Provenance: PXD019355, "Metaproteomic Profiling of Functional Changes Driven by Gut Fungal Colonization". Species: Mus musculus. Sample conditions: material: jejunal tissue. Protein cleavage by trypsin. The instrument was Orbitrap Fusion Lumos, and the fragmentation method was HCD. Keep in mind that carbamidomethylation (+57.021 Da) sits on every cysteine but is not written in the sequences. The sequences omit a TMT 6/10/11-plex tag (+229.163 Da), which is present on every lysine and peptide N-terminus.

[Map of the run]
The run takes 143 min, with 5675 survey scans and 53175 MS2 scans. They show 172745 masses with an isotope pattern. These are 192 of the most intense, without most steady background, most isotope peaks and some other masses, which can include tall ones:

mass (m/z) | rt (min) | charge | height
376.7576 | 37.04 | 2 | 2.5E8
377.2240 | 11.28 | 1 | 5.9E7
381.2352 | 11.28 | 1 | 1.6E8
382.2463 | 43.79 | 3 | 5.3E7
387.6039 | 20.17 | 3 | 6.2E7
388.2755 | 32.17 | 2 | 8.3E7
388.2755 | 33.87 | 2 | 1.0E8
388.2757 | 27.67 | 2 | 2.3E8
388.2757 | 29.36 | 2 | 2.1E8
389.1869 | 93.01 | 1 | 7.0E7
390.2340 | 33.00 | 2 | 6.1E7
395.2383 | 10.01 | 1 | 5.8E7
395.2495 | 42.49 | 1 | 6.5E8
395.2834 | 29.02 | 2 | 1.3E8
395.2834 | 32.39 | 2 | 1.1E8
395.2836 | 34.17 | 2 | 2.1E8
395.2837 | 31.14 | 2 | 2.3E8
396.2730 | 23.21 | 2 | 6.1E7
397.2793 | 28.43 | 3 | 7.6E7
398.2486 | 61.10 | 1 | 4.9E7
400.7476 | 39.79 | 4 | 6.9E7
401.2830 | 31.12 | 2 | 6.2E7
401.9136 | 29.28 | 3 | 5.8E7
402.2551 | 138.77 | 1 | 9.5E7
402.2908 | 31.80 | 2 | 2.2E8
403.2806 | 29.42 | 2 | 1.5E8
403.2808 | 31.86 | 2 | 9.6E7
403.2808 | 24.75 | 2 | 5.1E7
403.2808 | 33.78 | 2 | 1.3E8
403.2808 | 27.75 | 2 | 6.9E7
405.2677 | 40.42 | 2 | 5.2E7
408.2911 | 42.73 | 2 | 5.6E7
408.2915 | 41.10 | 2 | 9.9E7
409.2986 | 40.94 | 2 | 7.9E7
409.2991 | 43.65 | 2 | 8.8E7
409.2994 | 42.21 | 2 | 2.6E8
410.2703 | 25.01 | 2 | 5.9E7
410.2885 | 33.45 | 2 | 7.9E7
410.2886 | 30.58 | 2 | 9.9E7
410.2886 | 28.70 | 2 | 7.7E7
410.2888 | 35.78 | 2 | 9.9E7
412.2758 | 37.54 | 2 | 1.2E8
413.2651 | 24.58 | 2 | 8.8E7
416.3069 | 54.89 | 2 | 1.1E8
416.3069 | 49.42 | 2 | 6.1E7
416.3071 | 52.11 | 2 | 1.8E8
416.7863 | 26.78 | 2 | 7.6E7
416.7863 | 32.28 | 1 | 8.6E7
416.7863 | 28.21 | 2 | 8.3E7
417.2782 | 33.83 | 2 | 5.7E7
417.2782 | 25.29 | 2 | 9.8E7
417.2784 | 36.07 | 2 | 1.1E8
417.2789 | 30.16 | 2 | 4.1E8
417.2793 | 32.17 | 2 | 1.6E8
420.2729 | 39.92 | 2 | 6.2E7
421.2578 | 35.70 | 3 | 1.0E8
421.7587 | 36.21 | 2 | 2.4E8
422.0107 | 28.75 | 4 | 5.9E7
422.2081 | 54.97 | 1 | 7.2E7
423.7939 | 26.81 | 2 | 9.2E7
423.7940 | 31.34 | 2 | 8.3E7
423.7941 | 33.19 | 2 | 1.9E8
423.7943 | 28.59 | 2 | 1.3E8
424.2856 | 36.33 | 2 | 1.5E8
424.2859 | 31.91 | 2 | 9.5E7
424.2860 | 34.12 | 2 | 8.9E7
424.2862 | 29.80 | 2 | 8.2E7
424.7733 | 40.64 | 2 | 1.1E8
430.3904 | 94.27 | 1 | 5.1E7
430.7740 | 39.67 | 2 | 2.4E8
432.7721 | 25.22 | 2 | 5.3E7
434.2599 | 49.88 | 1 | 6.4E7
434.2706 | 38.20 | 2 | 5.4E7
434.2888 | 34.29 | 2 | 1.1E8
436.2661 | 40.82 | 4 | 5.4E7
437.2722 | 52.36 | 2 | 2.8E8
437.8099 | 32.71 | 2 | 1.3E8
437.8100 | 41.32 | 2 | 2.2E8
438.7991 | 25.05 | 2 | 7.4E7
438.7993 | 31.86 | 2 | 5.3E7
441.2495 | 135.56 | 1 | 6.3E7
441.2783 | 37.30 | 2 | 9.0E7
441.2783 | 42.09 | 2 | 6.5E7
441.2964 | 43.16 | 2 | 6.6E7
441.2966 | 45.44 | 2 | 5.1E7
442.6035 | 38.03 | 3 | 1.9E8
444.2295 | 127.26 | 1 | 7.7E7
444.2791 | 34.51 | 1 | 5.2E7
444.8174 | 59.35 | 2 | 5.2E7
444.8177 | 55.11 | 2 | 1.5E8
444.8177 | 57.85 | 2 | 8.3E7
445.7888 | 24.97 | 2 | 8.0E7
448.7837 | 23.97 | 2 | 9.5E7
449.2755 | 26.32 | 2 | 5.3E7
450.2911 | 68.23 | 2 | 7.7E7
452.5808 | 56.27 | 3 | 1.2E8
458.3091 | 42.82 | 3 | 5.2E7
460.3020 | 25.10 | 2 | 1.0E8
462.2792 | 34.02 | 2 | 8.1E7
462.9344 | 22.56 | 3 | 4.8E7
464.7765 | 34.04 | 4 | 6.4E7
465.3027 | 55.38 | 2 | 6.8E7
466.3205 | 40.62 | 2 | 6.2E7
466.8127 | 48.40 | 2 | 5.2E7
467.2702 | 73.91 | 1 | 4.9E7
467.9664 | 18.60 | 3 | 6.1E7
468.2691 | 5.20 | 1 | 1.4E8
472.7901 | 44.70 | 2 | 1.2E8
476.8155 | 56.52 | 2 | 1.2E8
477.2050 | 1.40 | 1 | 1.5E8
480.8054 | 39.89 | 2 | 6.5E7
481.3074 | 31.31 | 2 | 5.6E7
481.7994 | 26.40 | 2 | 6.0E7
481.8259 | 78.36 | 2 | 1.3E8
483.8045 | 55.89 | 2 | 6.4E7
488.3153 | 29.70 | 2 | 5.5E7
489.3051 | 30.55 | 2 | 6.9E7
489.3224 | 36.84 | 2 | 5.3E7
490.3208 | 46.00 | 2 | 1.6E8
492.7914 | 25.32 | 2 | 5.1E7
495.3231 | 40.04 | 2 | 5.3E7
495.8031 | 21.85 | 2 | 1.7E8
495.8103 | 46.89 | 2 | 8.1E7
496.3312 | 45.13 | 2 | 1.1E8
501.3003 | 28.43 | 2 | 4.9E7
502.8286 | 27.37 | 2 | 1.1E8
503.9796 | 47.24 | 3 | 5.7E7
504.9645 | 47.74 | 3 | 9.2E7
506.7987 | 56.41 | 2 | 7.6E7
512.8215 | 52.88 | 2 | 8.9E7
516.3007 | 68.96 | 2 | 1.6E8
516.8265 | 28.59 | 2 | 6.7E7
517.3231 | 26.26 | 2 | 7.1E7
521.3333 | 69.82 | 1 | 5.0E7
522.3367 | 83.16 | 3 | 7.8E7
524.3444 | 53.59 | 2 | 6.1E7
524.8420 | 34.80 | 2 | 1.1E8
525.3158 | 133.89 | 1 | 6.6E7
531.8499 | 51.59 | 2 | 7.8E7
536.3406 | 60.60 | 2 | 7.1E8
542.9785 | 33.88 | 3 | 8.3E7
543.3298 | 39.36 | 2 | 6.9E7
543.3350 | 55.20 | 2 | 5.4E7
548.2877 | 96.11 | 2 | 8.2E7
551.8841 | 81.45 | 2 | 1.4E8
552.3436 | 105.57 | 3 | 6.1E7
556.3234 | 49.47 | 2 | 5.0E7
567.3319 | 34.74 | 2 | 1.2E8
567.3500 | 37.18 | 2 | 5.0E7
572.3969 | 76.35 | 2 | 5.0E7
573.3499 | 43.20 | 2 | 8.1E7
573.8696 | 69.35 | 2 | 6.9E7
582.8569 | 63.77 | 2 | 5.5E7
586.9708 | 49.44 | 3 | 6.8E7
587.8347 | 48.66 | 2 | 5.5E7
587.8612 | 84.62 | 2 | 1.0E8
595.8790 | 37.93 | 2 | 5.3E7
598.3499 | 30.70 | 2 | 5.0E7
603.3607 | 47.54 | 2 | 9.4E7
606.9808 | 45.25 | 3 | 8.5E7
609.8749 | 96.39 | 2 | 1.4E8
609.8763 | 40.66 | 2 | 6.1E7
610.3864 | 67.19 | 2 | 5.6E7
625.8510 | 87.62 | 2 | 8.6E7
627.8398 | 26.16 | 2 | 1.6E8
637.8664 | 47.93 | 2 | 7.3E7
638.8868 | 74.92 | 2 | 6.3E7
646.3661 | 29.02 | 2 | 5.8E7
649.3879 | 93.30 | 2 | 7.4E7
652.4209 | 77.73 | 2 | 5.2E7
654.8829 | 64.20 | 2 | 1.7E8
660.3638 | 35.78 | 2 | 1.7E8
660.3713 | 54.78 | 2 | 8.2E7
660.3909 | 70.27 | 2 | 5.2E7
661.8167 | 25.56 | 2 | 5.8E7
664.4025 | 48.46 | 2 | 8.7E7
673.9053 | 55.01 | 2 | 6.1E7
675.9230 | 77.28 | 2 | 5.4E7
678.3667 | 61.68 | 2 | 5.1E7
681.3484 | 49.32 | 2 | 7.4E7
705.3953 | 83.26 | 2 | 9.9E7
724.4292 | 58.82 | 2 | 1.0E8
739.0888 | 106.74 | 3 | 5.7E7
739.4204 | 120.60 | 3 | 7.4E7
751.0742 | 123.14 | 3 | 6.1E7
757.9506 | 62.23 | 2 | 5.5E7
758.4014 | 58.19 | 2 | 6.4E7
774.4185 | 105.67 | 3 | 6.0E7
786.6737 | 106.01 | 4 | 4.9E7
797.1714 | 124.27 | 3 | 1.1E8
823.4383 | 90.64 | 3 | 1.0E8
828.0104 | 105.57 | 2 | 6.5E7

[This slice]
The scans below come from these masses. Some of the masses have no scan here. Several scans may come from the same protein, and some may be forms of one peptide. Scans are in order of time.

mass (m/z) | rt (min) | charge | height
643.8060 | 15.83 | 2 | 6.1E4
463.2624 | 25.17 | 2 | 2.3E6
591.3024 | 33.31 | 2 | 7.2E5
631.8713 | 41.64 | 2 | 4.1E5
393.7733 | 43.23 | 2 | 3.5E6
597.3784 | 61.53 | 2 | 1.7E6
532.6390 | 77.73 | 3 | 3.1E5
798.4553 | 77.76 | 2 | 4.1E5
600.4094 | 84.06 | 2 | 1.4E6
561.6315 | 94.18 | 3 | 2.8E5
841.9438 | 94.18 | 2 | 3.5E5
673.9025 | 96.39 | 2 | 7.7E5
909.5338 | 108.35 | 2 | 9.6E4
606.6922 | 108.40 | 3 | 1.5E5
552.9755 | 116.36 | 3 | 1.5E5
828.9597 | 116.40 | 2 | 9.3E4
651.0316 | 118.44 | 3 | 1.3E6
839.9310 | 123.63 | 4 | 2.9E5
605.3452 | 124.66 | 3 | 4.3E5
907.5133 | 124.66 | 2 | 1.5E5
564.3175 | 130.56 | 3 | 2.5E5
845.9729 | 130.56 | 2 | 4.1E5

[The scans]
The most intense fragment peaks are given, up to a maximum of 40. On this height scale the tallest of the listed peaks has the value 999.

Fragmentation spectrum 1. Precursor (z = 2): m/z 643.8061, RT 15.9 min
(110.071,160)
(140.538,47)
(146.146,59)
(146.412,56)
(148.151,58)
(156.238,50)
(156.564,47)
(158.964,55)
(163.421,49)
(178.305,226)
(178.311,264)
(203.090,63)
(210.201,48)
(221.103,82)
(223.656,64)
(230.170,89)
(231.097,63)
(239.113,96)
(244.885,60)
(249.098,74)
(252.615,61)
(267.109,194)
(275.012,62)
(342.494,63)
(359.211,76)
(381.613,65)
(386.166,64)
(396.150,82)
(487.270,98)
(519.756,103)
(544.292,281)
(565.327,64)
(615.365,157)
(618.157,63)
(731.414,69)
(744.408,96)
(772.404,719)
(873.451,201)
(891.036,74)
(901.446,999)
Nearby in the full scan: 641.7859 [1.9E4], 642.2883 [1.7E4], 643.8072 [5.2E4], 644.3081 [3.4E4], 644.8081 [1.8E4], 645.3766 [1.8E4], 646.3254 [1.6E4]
Likeliest peptide: EQGVEEHET
Confidence in the match: 98%
Alternatives: none in contention
Protein: Talin-1 (Tln1, P26039)
Ions assigned:
(110.071,160) "Imm-H"
(140.538,47) "unassigned"
(146.146,59) "unassigned"
(146.412,56) "unassigned"
(148.151,58) "unassigned"
(156.238,50) "unassigned"
(156.564,47) "unassigned"
(158.964,55) "unassigned"
(163.421,49) "unassigned"
(178.305,226) "unassigned"
(178.311,264) "unassigned"
(203.090,63) "unassigned"
(210.201,48) "unassigned"
(221.103,82) "unassigned"
(223.656,64) "unassigned"
(230.170,89) "intact tag"
(231.097,63) "y2-H2O"
(239.113,96) "EH-CO internal"
(244.885,60) "unassigned"
(249.098,74) "EH-H2O internal"
(252.615,61) "unassigned"
(267.109,194) "EH internal"
(275.012,62) "unassigned"
(342.494,63) "unassigned"
(359.211,76) "b1"
(381.613,65) "unassigned"
(386.166,64) "y3"
(396.150,82) "EEH internal"
(487.270,98) "b2"
(519.756,103) "b7++"
(544.292,281) "b3"
(565.327,64) "unassigned"
(615.365,157) "unassigned"
(618.157,63) "unassigned"
(731.414,69) "unassigned"
(744.408,96) "a5"
(772.404,719) "b5"
(873.451,201) "a6"
(891.036,74) "unassigned"
(901.446,999) "b6"

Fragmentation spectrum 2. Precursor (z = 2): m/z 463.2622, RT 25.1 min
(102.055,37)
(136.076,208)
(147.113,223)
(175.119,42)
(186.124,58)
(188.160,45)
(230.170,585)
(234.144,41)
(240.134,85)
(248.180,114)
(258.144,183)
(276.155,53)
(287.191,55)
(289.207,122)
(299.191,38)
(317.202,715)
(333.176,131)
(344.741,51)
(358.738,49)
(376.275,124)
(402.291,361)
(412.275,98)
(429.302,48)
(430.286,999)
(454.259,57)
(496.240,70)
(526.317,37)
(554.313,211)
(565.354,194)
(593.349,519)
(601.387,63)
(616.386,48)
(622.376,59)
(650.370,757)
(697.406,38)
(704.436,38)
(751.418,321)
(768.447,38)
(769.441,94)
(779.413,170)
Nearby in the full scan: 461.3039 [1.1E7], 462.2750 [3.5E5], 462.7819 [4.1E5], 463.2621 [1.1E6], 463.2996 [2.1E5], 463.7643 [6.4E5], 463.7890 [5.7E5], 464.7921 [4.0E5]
Likeliest peptide: SLYGLGS
Confidence in the match: 90%
Alternatives: none in contention
Protein: Keratin, type II cytoskeletal 7 (Krt7, Q9DCV7) (or a close relative)
Ions assigned:
(102.055,37) "unassigned"
(136.076,208) "Imm-Y"
(147.113,223) "unassigned"
(175.119,42) "unassigned"
(186.124,58) "unassigned"
(188.160,45) "unassigned"
(230.170,585) "intact tag"
(234.144,41) "unassigned"
(240.134,85) "unassigned"
(248.180,114) "unassigned"
(258.144,183) "y3-H2O"
(276.155,53) "y3"
(287.191,55) "unassigned"
(289.207,122) "a1"
(299.191,38) "unassigned"
(317.202,715) "b1"
(333.176,131) "y4"
(344.741,51) "unassigned"
(358.738,49) "unassigned"
(376.275,124) "unassigned"
(402.291,361) "a2"
(412.275,98) "b2-H2O"
(429.302,48) "unassigned"
(430.286,999) "b2"
(454.259,57) "precursor-H2O++"
(496.240,70) "y5"
(526.317,37) "unassigned"
(554.313,211) "unassigned"
(565.354,194) "a3"
(593.349,519) "b3"
(601.387,63) "unassigned"
(616.386,48) "unassigned"
(622.376,59) "a4"
(650.370,757) "b4"
(697.406,38) "unassigned"
(704.436,38) "unassigned"
(751.418,321) "unassigned"
(768.447,38) "unassigned"
(769.441,94) "unassigned"
(779.413,170) "unassigned"

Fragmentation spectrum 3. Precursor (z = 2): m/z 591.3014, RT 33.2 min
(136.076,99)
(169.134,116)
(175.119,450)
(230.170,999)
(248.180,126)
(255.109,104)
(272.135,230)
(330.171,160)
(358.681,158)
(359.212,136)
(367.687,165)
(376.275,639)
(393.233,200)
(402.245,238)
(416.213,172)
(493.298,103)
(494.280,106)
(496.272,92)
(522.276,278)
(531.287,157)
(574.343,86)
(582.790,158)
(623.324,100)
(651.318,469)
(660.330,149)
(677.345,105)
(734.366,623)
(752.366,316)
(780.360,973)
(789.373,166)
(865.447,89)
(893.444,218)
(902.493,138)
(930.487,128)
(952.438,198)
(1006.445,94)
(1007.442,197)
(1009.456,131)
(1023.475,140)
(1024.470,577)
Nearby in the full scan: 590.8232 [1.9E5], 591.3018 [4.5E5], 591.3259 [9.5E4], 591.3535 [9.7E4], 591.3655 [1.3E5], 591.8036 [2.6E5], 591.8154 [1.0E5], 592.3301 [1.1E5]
Likeliest peptide: YEEEINR
Confidence in the match: 99%
Alternatives: none in contention
Protein: Keratin, type II cytoskeletal 7 (Krt7, Q9DCV7) (or a close relative)
Ions assigned:
(136.076,99) "Imm-Y"
(169.134,116) "unassigned"
(175.119,450) "y1"
(230.170,999) "intact tag"
(248.180,126) "unassigned"
(255.109,104) "unassigned"
(272.135,230) "y2-NH3"
(330.171,160) "unassigned"
(358.681,158) "unassigned"
(359.212,136) "unassigned"
(367.687,165) "unassigned"
(376.275,639) "unassigned"
(393.233,200) "b1"
(402.245,238) "y3"
(416.213,172) "unassigned"
(493.298,103) "unassigned"
(494.280,106) "a2"
(496.272,92) "unassigned"
(522.276,278) "b2"
(531.287,157) "y4"
(574.343,86) "unassigned"
(582.790,158) "precursor-NH3++"
(623.324,100) "a3"
(651.318,469) "b3"
(660.330,149) "y5"
(677.345,105) "unassigned"
(734.366,623) "unassigned"
(752.366,316) "a4"
(780.360,973) "b4"
(789.373,166) "y6"
(865.447,89) "a5"
(893.444,218) "b5"
(902.493,138) "unassigned"
(930.487,128) "unassigned"
(952.438,198) "unassigned"
(1006.445,94) "unassigned"
(1007.442,197) "unassigned"
(1009.456,131) "unassigned"
(1023.475,140) "unassigned"
(1024.470,577) "unassigned"

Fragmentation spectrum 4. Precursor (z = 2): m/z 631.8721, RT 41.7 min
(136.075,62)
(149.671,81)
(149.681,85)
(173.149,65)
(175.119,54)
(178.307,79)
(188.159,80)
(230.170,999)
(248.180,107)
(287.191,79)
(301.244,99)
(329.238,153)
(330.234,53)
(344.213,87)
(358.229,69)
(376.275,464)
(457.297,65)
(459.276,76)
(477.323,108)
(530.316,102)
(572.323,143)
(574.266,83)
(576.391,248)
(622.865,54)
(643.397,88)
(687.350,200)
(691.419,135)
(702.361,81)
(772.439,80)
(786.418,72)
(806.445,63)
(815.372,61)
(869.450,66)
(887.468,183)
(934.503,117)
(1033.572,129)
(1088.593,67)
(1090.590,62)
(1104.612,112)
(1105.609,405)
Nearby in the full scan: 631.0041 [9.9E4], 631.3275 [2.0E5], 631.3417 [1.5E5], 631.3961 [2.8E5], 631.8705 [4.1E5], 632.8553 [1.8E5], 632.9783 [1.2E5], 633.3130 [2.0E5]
Likeliest peptide: VQDDVTK
Confidence in the match: 99%
Alternatives: none in contention
Protein: CCA tRNA nucleotidyltransferase 1, mitochondrial (Trnt1, Q8K1J6)
Ions assigned:
(136.075,62) "unassigned"
(149.671,81) "unassigned"
(149.681,85) "unassigned"
(173.149,65) "unassigned"
(175.119,54) "unassigned"
(178.307,79) "unassigned"
(188.159,80) "unassigned"
(230.170,999) "intact tag"
(248.180,107) "unassigned"
(287.191,79) "unassigned"
(301.244,99) "a1"
(329.238,153) "b1"
(330.234,53) "unassigned"
(344.213,87) "unassigned"
(358.229,69) "unassigned"
(376.275,464) "y1"
(457.297,65) "b2"
(459.276,76) "unassigned"
(477.323,108) "y2"
(530.316,102) "unassigned"
(572.323,143) "b3"
(574.266,83) "unassigned"
(576.391,248) "y3"
(622.865,54) "precursor-H2O++"
(643.397,88) "unassigned"
(687.350,200) "b4"
(691.419,135) "y4"
(702.361,81) "unassigned"
(772.439,80) "unassigned"
(786.418,72) "b5"
(806.445,63) "y5"
(815.372,61) "unassigned"
(869.450,66) "b6-H2O"
(887.468,183) "b6"
(934.503,117) "y6"
(1033.572,129) "unassigned"
(1088.593,67) "unassigned"
(1090.590,62) "unassigned"
(1104.612,112) "unassigned"
(1105.609,405) "unassigned"

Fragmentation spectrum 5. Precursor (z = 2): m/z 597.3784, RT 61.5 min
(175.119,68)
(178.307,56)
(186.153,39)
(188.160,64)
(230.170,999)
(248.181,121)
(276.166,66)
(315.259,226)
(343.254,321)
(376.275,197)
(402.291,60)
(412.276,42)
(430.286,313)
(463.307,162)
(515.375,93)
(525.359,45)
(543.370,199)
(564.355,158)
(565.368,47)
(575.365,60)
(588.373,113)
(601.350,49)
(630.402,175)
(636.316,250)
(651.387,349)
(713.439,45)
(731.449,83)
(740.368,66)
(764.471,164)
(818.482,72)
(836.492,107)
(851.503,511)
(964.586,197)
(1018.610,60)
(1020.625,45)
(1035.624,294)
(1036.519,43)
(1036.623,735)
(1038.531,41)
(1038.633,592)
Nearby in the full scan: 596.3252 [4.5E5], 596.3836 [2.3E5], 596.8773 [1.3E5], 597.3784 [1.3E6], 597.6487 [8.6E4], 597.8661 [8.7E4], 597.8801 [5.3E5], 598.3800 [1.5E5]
Likeliest peptide: LSLSTSK
Confidence in the match: 99%
Alternatives: none in contention
Protein: Delta-1-pyrroline-5-carboxylate synthase (Aldh18a1, Q9Z110) (or a close relative)
Ions assigned:
(175.119,68) "unassigned"
(178.307,56) "unassigned"
(186.153,39) "unassigned"
(188.160,64) "unassigned"
(230.170,999) "intact tag"
(248.181,121) "unassigned"
(276.166,66) "unassigned"
(315.259,226) "a1"
(343.254,321) "b1"
(376.275,197) "y1"
(402.291,60) "a2"
(412.276,42) "b2-H2O"
(430.286,313) "b2"
(463.307,162) "y2"
(515.375,93) "a3"
(525.359,45) "b3-H2O"
(543.370,199) "b3"
(564.355,158) "y3"
(565.368,47) "unassigned"
(575.365,60) "unassigned"
(588.373,113) "precursor-H2O++"
(601.350,49) "unassigned"
(630.402,175) "b4"
(636.316,250) "unassigned"
(651.387,349) "y4"
(713.439,45) "b5-H2O"
(731.449,83) "b5"
(740.368,66) "unassigned"
(764.471,164) "y5"
(818.482,72) "b6"
(836.492,107) "unassigned"
(851.503,511) "y6"
(964.586,197) "unassigned"
(1018.610,60) "unassigned"
(1020.625,45) "unassigned"
(1035.624,294) "unassigned"
(1036.519,43) "unassigned"
(1036.623,735) "unassigned"
(1038.531,41) "unassigned"
(1038.633,592) "unassigned"

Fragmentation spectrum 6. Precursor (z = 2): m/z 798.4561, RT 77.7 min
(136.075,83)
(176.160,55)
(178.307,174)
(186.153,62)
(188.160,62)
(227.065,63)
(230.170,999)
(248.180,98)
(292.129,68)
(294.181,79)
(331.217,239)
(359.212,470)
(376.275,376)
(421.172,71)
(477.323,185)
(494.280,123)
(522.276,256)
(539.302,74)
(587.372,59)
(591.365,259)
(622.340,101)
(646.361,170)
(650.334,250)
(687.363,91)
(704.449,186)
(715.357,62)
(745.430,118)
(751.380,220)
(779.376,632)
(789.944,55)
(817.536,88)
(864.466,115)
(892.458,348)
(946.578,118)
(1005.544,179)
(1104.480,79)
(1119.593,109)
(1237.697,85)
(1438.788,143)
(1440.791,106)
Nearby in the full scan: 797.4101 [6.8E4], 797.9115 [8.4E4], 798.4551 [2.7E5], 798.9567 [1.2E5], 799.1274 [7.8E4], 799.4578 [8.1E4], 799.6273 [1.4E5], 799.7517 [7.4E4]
Likeliest peptide: EYQELLNTK
Confidence in the match: 99%
Alternatives: none in contention
Protein: Keratin, type II cytoskeletal 7 (Krt7, Q9DCV7) (or a close relative)
Ions assigned:
(136.075,83) "Imm-Y"
(176.160,55) "unassigned"
(178.307,174) "unassigned"
(186.153,62) "unassigned"
(188.160,62) "unassigned"
(227.065,63) "unassigned"
(230.170,999) "intact tag"
(248.180,98) "unassigned"
(292.129,68) "YQ internal"
(294.181,79) "unassigned"
(331.217,239) "a1"
(359.212,470) "b1"
(376.275,376) "y1"
(421.172,71) "YQE internal"
(477.323,185) "y2"
(494.280,123) "a2"
(522.276,256) "b2"
(539.302,74) "unassigned"
(587.372,59) "unassigned"
(591.365,259) "y3"
(622.340,101) "a3"
(646.361,170) "unassigned"
(650.334,250) "b3"
(687.363,91) "unassigned"
(704.449,186) "y4"
(715.357,62) "unassigned"
(745.430,118) "unassigned"
(751.380,220) "a4"
(779.376,632) "b4"
(789.944,55) "precursor-NH3++"
(817.536,88) "y5"
(864.466,115) "a5"
(892.458,348) "b5"
(946.578,118) "y6"
(1005.544,179) "b6"
(1104.480,79) "unassigned"
(1119.593,109) "b7"
(1237.697,85) "y8"
(1438.788,143) "unassigned"
(1440.791,106) "unassigned"

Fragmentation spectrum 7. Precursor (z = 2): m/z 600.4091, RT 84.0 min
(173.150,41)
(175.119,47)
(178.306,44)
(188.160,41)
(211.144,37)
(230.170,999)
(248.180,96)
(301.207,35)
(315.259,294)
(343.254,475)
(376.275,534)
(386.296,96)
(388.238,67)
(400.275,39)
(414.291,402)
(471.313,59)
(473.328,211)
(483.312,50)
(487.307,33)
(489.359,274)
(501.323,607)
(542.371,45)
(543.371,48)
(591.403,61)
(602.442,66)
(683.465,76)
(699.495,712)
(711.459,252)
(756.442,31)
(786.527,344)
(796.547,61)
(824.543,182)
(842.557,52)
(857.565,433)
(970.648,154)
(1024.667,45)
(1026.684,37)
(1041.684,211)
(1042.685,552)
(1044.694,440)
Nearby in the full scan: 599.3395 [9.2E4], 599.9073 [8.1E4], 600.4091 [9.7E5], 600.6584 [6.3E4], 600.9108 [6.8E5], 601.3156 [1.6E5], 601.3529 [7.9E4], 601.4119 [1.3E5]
Likeliest peptide: LASPLLK
Confidence in the match: 99%
Alternatives: none in contention
Protein: Delta-1-pyrroline-5-carboxylate synthase (Aldh18a1, Q9Z110)
Ions assigned:
(173.150,41) "unassigned"
(175.119,47) "unassigned"
(178.306,44) "unassigned"
(188.160,41) "unassigned"
(211.144,37) "PL internal"
(230.170,999) "intact tag"
(248.180,96) "unassigned"
(301.207,35) "unassigned"
(315.259,294) "a1"
(343.254,475) "b1"
(376.275,534) "y1"
(386.296,96) "a2"
(388.238,67) "unassigned"
(400.275,39) "unassigned"
(414.291,402) "b2"
(471.313,59) "unassigned"
(473.328,211) "a3"
(483.312,50) "b3-H2O"
(487.307,33) "unassigned"
(489.359,274) "y2"
(501.323,607) "b3"
(542.371,45) "unassigned"
(543.371,48) "unassigned"
(591.403,61) "precursor-H2O++"
(602.442,66) "y3"
(683.465,76) "a5"
(699.495,712) "y4"
(711.459,252) "b5"
(756.442,31) "unassigned"
(786.527,344) "y5"
(796.547,61) "a6"
(824.543,182) "b6"
(842.557,52) "unassigned"
(857.565,433) "y6"
(970.648,154) "unassigned"
(1024.667,45) "unassigned"
(1026.684,37) "unassigned"
(1041.684,211) "unassigned"
(1042.685,552) "unassigned"
(1044.694,440) "unassigned"

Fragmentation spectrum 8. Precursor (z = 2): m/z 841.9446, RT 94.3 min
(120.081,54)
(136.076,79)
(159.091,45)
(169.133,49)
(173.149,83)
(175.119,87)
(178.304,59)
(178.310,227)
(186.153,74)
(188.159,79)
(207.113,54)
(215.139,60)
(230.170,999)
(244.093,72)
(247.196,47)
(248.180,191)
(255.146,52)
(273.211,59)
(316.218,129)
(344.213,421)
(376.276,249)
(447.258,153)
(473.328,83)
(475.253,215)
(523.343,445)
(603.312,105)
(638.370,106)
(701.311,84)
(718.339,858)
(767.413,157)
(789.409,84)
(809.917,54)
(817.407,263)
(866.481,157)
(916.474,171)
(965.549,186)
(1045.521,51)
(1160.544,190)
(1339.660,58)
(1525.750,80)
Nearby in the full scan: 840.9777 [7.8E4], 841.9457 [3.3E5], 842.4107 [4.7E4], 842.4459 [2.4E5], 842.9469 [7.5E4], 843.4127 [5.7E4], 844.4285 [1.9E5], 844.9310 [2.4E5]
Likeliest peptide: NMQDVVEDFK
Confidence in the match: 99%
Alternatives: none in contention
Protein: Keratin, type II cytoskeletal 7 (Krt7, Q9DCV7) (or a close relative)
Ions assigned:
(120.081,54) "Imm-F"
(136.076,79) "unassigned"
(159.091,45) "unassigned"
(169.133,49) "unassigned"
(173.149,83) "unassigned"
(175.119,87) "unassigned"
(178.304,59) "unassigned"
(178.310,227) "unassigned"
(186.153,74) "unassigned"
(188.159,79) "unassigned"
(207.113,54) "unassigned"
(215.139,60) "unassigned"
(230.170,999) "intact tag"
(244.093,72) "QD internal"
(247.196,47) "unassigned"
(248.180,191) "unassigned"
(255.146,52) "unassigned"
(273.211,59) "unassigned"
(316.218,129) "a1"
(344.213,421) "b1"
(376.276,249) "y1"
(447.258,153) "a2"
(473.328,83) "unassigned"
(475.253,215) "b2"
(523.343,445) "y2"
(603.312,105) "b3"
(638.370,106) "y3"
(701.311,84) "b4-NH3"
(718.339,858) "b4"
(767.413,157) "y4"
(789.409,84) "a5"
(809.917,54) "unassigned"
(817.407,263) "b5"
(866.481,157) "y5"
(916.474,171) "b6"
(965.549,186) "y6"
(1045.521,51) "b7"
(1160.544,190) "b8"
(1339.660,58) "unassigned"
(1525.750,80) "unassigned"

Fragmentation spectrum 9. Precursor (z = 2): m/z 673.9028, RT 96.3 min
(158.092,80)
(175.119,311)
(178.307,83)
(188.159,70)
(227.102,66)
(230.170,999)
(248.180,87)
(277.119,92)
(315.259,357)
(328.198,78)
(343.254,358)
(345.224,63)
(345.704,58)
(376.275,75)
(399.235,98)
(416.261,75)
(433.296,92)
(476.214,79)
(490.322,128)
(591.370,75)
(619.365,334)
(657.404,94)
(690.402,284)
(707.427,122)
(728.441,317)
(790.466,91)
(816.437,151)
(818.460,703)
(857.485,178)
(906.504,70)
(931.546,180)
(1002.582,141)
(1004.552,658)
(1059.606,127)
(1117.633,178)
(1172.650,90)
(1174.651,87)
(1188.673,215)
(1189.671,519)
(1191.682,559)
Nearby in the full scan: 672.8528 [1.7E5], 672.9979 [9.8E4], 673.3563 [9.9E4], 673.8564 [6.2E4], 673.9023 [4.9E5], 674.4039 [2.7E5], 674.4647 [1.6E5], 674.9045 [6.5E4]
Likeliest peptide: IFEAQIAGLR
Confidence in the match: 99%
Alternatives: none in contention
Protein: Keratin, type II cytoskeletal 7 (Krt7, Q9DCV7) (or a close relative)
Ions assigned:
(158.092,80) "y1-NH3"
(175.119,311) "y1"
(178.307,83) "unassigned"
(188.159,70) "unassigned"
(227.102,66) "unassigned"
(230.170,999) "intact tag"
(248.180,87) "unassigned"
(277.119,92) "FE internal"
(315.259,357) "a1"
(328.198,78) "y3-NH3"
(343.254,358) "b1"
(345.224,63) "y3"
(345.704,58) "unassigned"
(376.275,75) "unassigned"
(399.235,98) "y4-NH3"
(416.261,75) "y4"
(433.296,92) "unassigned"
(476.214,79) "FEAQ internal"
(490.322,128) "b2"
(591.370,75) "a3"
(619.365,334) "b3"
(657.404,94) "y6"
(690.402,284) "b4"
(707.427,122) "unassigned"
(728.441,317) "y7"
(790.466,91) "a5"
(816.437,151) "unassigned"
(818.460,703) "b5"
(857.485,178) "y8"
(906.504,70) "unassigned"
(931.546,180) "b6"
(1002.582,141) "b7"
(1004.552,658) "y9"
(1059.606,127) "b8"
(1117.633,178) "unassigned"
(1172.650,90) "unassigned"
(1174.651,87) "unassigned"
(1188.673,215) "unassigned"
(1189.671,519) "unassigned"
(1191.682,559) "unassigned"

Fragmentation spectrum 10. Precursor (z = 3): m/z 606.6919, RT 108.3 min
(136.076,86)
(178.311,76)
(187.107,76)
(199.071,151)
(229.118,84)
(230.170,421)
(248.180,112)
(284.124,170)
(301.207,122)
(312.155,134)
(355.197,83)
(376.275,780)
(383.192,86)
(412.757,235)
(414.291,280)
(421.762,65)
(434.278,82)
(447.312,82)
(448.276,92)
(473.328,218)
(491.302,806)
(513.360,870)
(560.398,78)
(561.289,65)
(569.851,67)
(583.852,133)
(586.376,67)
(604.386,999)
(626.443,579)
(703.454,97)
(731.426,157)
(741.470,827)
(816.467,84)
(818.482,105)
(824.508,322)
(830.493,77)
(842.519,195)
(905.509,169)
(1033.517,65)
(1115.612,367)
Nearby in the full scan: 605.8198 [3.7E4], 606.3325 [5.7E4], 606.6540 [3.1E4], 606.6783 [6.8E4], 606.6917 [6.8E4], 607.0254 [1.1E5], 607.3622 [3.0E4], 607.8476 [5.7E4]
Likeliest peptide: AIVLDTASDVLDK
Confidence in the match: 99%
Alternatives: none in contention
Protein: Talin-1 (Tln1, P26039)
Ions assigned:
(136.076,86) "unassigned"
(178.311,76) "unassigned"
(187.107,76) "unassigned"
(199.071,151) "unassigned"
(229.118,84) "LD internal"
(230.170,421) "intact tag"
(248.180,112) "unassigned"
(284.124,170) "unassigned"
(301.207,122) "b1"
(312.155,134) "unassigned"
(355.197,83) "unassigned"
(376.275,780) "y1"
(383.192,86) "unassigned"
(412.757,235) "unassigned"
(414.291,280) "b2"
(421.762,65) "unassigned"
(434.278,82) "unassigned"
(447.312,82) "unassigned"
(448.276,92) "unassigned"
(473.328,218) "unassigned"
(491.302,806) "y2"
(513.360,870) "b3"
(560.398,78) "unassigned"
(561.289,65) "unassigned"
(569.851,67) "unassigned"
(583.852,133) "unassigned"
(586.376,67) "y3-H2O"
(604.386,999) "y3"
(626.443,579) "b4"
(703.454,97) "y4"
(731.426,157) "unassigned"
(741.470,827) "b5"
(816.467,84) "unassigned"
(818.482,105) "y5"
(824.508,322) "b6-H2O"
(830.493,77) "unassigned"
(842.519,195) "b6"
(905.509,169) "y6"
(1033.517,65) "unassigned"
(1115.612,367) "b9"

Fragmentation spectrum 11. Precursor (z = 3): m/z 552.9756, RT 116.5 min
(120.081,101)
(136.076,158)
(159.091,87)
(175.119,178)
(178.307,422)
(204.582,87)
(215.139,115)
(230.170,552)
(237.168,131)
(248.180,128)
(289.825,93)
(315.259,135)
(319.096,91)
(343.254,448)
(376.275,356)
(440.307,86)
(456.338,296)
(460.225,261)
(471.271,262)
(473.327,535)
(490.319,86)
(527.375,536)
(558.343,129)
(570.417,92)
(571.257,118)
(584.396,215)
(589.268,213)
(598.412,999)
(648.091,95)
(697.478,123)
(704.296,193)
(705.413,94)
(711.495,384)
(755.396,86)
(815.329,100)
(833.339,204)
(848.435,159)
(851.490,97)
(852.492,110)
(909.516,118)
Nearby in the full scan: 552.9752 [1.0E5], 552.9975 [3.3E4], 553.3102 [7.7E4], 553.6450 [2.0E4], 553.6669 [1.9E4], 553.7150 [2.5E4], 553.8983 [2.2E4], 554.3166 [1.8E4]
Likeliest peptide: LLAALLEDEGGNGR
Confidence in the match: 99%
Alternatives: none in contention
Protein: Talin-1 (Tln1, P26039)
Ions assigned:
(120.081,101) "unassigned"
(136.076,158) "unassigned"
(159.091,87) "unassigned"
(175.119,178) "y1"
(178.307,422) "unassigned"
(204.582,87) "unassigned"
(215.139,115) "unassigned"
(230.170,552) "intact tag"
(237.168,131) "unassigned"
(248.180,128) "unassigned"
(289.825,93) "unassigned"
(315.259,135) "a1"
(319.096,91) "unassigned"
(343.254,448) "b1"
(376.275,356) "unassigned"
(440.307,86) "unassigned"
(456.338,296) "b2"
(460.225,261) "y5"
(471.271,262) "unassigned"
(473.327,535) "unassigned"
(490.319,86) "unassigned"
(527.375,536) "b3"
(558.343,129) "unassigned"
(570.417,92) "a4"
(571.257,118) "y6-H2O"
(584.396,215) "unassigned"
(589.268,213) "y6"
(598.412,999) "b4"
(648.091,95) "unassigned"
(697.478,123) "unassigned"
(704.296,193) "y7"
(705.413,94) "unassigned"
(711.495,384) "b5"
(755.396,86) "unassigned"
(815.329,100) "y8-H2O"
(833.339,204) "y8"
(848.435,159) "unassigned"
(851.490,97) "unassigned"
(852.492,110) "unassigned"
(909.516,118) "unassigned"

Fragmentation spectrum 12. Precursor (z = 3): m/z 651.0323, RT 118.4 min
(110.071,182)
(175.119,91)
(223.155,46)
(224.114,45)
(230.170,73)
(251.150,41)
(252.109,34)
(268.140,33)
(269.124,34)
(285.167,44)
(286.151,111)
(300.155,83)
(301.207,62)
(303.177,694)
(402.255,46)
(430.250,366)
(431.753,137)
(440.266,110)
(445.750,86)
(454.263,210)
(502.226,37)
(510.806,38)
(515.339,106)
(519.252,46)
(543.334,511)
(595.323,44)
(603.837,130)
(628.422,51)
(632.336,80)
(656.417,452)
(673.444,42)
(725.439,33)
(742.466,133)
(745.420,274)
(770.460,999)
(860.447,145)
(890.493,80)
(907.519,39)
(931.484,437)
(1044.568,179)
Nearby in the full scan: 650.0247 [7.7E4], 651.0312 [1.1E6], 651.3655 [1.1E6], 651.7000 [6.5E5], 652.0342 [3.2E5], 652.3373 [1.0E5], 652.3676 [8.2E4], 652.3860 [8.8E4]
Likeliest peptide: AEIINHLADLLTDQR
Confidence in the match: 99%
Alternatives: none in contention
Protein: Delta-1-pyrroline-5-carboxylate synthase (Aldh18a1, Q9Z110)
Ions assigned:
(110.071,182) "Imm-H"
(175.119,91) "y1"
(223.155,46) "HL-CO internal"
(224.114,45) "NH-CO internal"
(230.170,73) "intact tag"
(251.150,41) "HL internal"
(252.109,34) "NH internal"
(268.140,33) "unassigned"
(269.124,34) "unassigned"
(285.167,44) "y2-H2O"
(286.151,111) "y2-NH3"
(300.155,83) "LAD internal"
(301.207,62) "b1"
(303.177,694) "y2"
(402.255,46) "a2"
(430.250,366) "b2"
(431.753,137) "unassigned"
(440.266,110) "unassigned"
(445.750,86) "b6-NH3++"
(454.263,210) "b6++"
(502.226,37) "y4-NH3"
(510.806,38) "b7++"
(515.339,106) "a3"
(519.252,46) "y4"
(543.334,511) "b3"
(595.323,44) "b9-NH3++"
(603.837,130) "b9++"
(628.422,51) "a4"
(632.336,80) "y5"
(656.417,452) "b4"
(673.444,42) "unassigned"
(725.439,33) "unassigned"
(742.466,133) "a5"
(745.420,274) "y6"
(770.460,999) "b5"
(860.447,145) "y7"
(890.493,80) "b6-NH3"
(907.519,39) "b6"
(931.484,437) "y8"
(1044.568,179) "y9"

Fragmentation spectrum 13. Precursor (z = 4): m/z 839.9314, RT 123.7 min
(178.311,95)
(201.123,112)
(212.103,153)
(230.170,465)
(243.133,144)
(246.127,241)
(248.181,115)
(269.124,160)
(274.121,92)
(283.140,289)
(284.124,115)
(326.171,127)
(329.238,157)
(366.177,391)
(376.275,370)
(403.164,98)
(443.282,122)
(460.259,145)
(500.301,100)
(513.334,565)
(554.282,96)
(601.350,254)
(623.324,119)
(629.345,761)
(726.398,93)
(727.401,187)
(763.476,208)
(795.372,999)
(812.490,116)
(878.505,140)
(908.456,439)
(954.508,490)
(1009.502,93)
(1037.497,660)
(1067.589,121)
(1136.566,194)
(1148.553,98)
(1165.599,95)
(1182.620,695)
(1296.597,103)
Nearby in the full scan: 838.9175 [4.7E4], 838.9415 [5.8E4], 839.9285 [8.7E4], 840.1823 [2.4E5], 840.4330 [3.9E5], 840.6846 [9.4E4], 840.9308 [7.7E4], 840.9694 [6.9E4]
Likeliest peptide: TEYGDLEVCIEVVDSVQEAIDHIHK
Confidence in the match: 99%
Alternatives: none in contention
Protein: Delta-1-pyrroline-5-carboxylate synthase (Aldh18a1, Q9Z110)
Ions assigned:
(178.311,95) "unassigned"
(201.123,112) "unassigned"
(212.103,153) "unassigned"
(230.170,465) "intact tag"
(243.133,144) "LE internal"
(246.127,241) "CI-CO internal"
(248.181,115) "unassigned"
(269.124,160) "unassigned"
(274.121,92) "CI internal"
(283.140,289) "unassigned"
(284.124,115) "unassigned"
(326.171,127) "unassigned"
(329.238,157) "unassigned"
(366.177,391) "IDH internal"
(376.275,370) "y1"
(403.164,98) "CIE internal"
(443.282,122) "unassigned"
(460.259,145) "b2"
(500.301,100) "unassigned"
(513.334,565) "y2"
(554.282,96) "unassigned"
(601.350,254) "unassigned"
(623.324,119) "b3"
(629.345,761) "unassigned"
(726.398,93) "unassigned"
(727.401,187) "unassigned"
(763.476,208) "y4"
(795.372,999) "b5"
(812.490,116) "unassigned"
(878.505,140) "y5"
(908.456,439) "b6"
(954.508,490) "unassigned"
(1009.502,93) "y24+++"
(1037.497,660) "b7"
(1067.589,121) "unassigned"
(1136.566,194) "b8"
(1148.553,98) "unassigned"
(1165.599,95) "unassigned"
(1182.620,695) "unassigned"
(1296.597,103) "b9"

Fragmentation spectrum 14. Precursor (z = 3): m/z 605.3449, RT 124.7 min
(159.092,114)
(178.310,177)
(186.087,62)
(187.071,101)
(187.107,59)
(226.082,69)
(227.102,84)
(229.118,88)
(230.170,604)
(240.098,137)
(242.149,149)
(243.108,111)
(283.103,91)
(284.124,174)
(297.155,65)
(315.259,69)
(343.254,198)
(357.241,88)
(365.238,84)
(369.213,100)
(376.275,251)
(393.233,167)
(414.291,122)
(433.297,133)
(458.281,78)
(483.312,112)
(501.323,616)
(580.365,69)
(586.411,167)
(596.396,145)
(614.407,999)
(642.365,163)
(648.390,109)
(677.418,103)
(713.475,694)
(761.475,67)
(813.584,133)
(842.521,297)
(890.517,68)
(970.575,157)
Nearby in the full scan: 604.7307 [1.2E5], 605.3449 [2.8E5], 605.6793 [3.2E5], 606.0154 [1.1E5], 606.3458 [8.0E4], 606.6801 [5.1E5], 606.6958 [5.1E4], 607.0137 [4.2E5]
Likeliest peptide: LASIVEQVSVLQNQG
Confidence in the match: 99%
Alternatives: none in contention
Protein: Delta-1-pyrroline-5-carboxylate synthase (Aldh18a1, Q9Z110)
Ions assigned:
(159.092,114) "unassigned"
(178.310,177) "unassigned"
(186.087,62) "y2-H2O"
(187.071,101) "y2-NH3"
(187.107,59) "VS internal"
(226.082,69) "unassigned"
(227.102,84) "unassigned"
(229.118,88) "VE internal"
(230.170,604) "intact tag"
(240.098,137) "unassigned"
(242.149,149) "LQ internal"
(243.108,111) "QN internal"
(283.103,91) "unassigned"
(284.124,174) "unassigned"
(297.155,65) "unassigned"
(315.259,69) "a1"
(343.254,198) "b1"
(357.241,88) "unassigned"
(365.238,84) "unassigned"
(369.213,100) "unassigned"
(376.275,251) "unassigned"
(393.233,167) "unassigned"
(414.291,122) "b2"
(433.297,133) "unassigned"
(458.281,78) "unassigned"
(483.312,112) "b3-H2O"
(501.323,616) "b3"
(580.365,69) "unassigned"
(586.411,167) "a4"
(596.396,145) "b4-H2O"
(614.407,999) "b4"
(642.365,163) "unassigned"
(648.390,109) "unassigned"
(677.418,103) "unassigned"
(713.475,694) "b5"
(761.475,67) "unassigned"
(813.584,133) "unassigned"
(842.521,297) "b6"
(890.517,68) "unassigned"
(970.575,157) "b7"

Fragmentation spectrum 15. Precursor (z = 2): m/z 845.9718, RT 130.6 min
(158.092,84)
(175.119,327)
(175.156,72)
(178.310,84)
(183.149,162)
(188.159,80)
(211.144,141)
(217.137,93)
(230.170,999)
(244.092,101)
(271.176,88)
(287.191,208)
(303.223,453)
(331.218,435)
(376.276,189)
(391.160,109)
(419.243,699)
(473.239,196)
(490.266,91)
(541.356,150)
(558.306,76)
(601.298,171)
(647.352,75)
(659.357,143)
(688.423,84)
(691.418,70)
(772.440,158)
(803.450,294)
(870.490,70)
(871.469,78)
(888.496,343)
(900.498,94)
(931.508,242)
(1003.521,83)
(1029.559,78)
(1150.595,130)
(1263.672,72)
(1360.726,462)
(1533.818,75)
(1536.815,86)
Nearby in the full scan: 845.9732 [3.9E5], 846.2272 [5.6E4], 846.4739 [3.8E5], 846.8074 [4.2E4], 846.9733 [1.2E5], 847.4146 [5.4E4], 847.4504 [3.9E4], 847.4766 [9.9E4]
Likeliest peptide: TPLFDQIIDMLR
Confidence in the match: 99%
Alternatives: none in contention
Protein: Delta-1-pyrroline-5-carboxylate synthase (Aldh18a1, Q9Z110)
Ions assigned:
(158.092,84) "y1-NH3"
(175.119,327) "y1"
(175.156,72) "unassigned"
(178.310,84) "unassigned"
(183.149,162) "PL-CO internal"
(188.159,80) "unassigned"
(211.144,141) "PL internal"
(217.137,93) "unassigned"
(230.170,999) "intact tag"
(244.092,101) "DQ internal"
(271.176,88) "y2-NH3"
(287.191,208) "unassigned"
(303.223,453) "a1"
(331.218,435) "b1"
(376.276,189) "unassigned"
(391.160,109) "FDQ internal"
(419.243,699) "y3"
(473.239,196) "PLFD internal"
(490.266,91) "unassigned"
(541.356,150) "b3"
(558.306,76) "unassigned"
(601.298,171) "PLFDQ internal"
(647.352,75) "y5"
(659.357,143) "unassigned"
(688.423,84) "b4"
(691.418,70) "unassigned"
(772.440,158) "unassigned"
(803.450,294) "b5"
(870.490,70) "y7-H2O"
(871.469,78) "y7-NH3"
(888.496,343) "y7"
(900.498,94) "unassigned"
(931.508,242) "b6"
(1003.521,83) "y8"
(1029.559,78) "unassigned"
(1150.595,130) "y9"
(1263.672,72) "y10"
(1360.726,462) "y11"
(1533.818,75) "unassigned"
(1536.815,86) "unassigned"
Further peaks fit a co-eluting peptide: AQETLQQLTSVLGLMESVK, charge 3, m/z 845.15; its peaks: 376.276 is y1 | 558.306 is b3 | 659.357 is b4 | 691.418 is y4 | 772.440 is b5 | 900.498 is b6

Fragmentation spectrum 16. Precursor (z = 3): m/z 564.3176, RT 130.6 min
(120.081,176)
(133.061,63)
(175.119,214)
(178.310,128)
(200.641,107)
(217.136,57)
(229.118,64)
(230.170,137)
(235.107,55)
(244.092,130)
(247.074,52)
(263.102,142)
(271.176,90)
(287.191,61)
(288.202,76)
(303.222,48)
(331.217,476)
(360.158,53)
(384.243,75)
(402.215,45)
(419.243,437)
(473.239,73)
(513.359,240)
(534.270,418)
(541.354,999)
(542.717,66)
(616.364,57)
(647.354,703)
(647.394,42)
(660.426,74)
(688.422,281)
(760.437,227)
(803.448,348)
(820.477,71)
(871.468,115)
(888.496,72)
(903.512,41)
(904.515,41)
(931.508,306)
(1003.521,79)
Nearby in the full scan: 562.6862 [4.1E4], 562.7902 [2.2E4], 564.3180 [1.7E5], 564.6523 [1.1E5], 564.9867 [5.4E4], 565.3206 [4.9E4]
The same neutral mass as scan 15, in a different charge state and at about the same time. Shared peaks include scan 15's b4, b5, b6, y1, y3, y5, y7 and y8.
Likeliest peptide: TPLFDQIIDMLR
Confidence in the match: 99%
Alternatives: none in contention
Protein: Delta-1-pyrroline-5-carboxylate synthase (Aldh18a1, Q9Z110)
Ions assigned:
(120.081,176) "Imm-F"
(133.061,63) "unassigned"
(175.119,214) "y1"
(178.310,128) "unassigned"
(200.641,107) "unassigned"
(217.136,57) "unassigned"
(229.118,64) "ID internal"
(230.170,137) "intact tag"
(235.107,55) "FD-CO internal"
(244.092,130) "DQ internal"
(247.074,52) "DM internal"
(263.102,142) "FD internal"
(271.176,90) "y2-NH3"
(287.191,61) "unassigned"
(288.202,76) "y2"
(303.222,48) "a1"
(331.217,476) "b1"
(360.158,53) "IDM internal"
(384.243,75) "unassigned"
(402.215,45) "y3-NH3"
(419.243,437) "y3"
(473.239,73) "PLFD internal"
(513.359,240) "a3"
(534.270,418) "y4"
(541.354,999) "b3"
(542.717,66) "unassigned"
(616.364,57) "unassigned"
(647.354,703) "y5"
(647.394,42) "unassigned"
(660.426,74) "a4"
(688.422,281) "b4"
(760.437,227) "y6"
(803.448,348) "b5"
(820.477,71) "unassigned"
(871.468,115) "y7-NH3"
(888.496,72) "y7"
(903.512,41) "a6"
(904.515,41) "a6 M+1"
(931.508,306) "b6"
(1003.521,79) "y8"

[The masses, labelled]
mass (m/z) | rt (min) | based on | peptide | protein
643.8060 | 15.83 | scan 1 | EQGVEEHET | Tln1
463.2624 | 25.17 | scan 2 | SLYGLGS | Krt7 (or a close relative)
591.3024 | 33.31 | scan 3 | YEEEINR | Krt7 (or a close relative)
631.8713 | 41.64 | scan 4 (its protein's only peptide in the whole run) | VQDDVTK | Trnt1 (rests on one peptide)
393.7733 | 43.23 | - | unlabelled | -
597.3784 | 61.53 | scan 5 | LSLSTSK | Aldh18a1 (or a close relative)
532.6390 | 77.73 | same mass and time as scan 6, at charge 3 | EYQELLNTK | Krt7 (or a close relative)
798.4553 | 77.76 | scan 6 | EYQELLNTK | Krt7 (or a close relative)
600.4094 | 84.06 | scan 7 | LASPLLK | Aldh18a1
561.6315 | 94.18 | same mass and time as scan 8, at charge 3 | NMQDVVEDFK | Krt7 (or a close relative)
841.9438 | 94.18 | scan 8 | NMQDVVEDFK | Krt7 (or a close relative)
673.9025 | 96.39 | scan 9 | IFEAQIAGLR | Krt7 (or a close relative)
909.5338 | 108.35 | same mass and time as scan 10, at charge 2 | AIVLDTASDVLDK | Tln1
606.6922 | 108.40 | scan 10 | AIVLDTASDVLDK | Tln1
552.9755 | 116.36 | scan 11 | LLAALLEDEGGNGR | Tln1
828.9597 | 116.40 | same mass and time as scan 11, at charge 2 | LLAALLEDEGGNGR | Tln1
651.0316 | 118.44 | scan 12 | AEIINHLADLLTDQR | Aldh18a1
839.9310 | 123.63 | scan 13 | TEYGDLEVCIEVVDSVQEAIDHIHK | Aldh18a1
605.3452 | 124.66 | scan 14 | LASIVEQVSVLQNQG | Aldh18a1
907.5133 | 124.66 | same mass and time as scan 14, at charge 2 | LASIVEQVSVLQNQG | Aldh18a1
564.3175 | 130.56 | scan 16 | TPLFDQIIDMLR | Aldh18a1
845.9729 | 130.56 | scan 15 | TPLFDQIIDMLR | Aldh18a1

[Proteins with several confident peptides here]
- Scans 1, 10 and 11: 3 peptides of Talin-1 (Tln1, P26039). These scans cover residues 182-190, 593-606 and 1149-1161 of its 2541 residues.
- Scans 2, 3, 6, 8 and 9: 5 peptides of Keratin, type II cytoskeletal 7 (Krt7, Q9DCV7). These scans cover residues 32-38, 134-143, 162-171, 174-180 and 368-376 of its 457 residues. 1 of the peptides could also come from a close relative.
- Scans 5, 7, 12, 13, 14, 15 and 16: 6 peptides of Delta-1-pyrroline-5-carboxylate synthase (Aldh18a1, Q9Z110). These scans cover residues 95-109, 386-400, 418-424, 426-432, 627-638 and 666-690 of its 795 residues. 1 of the peptides could also come from a close relative.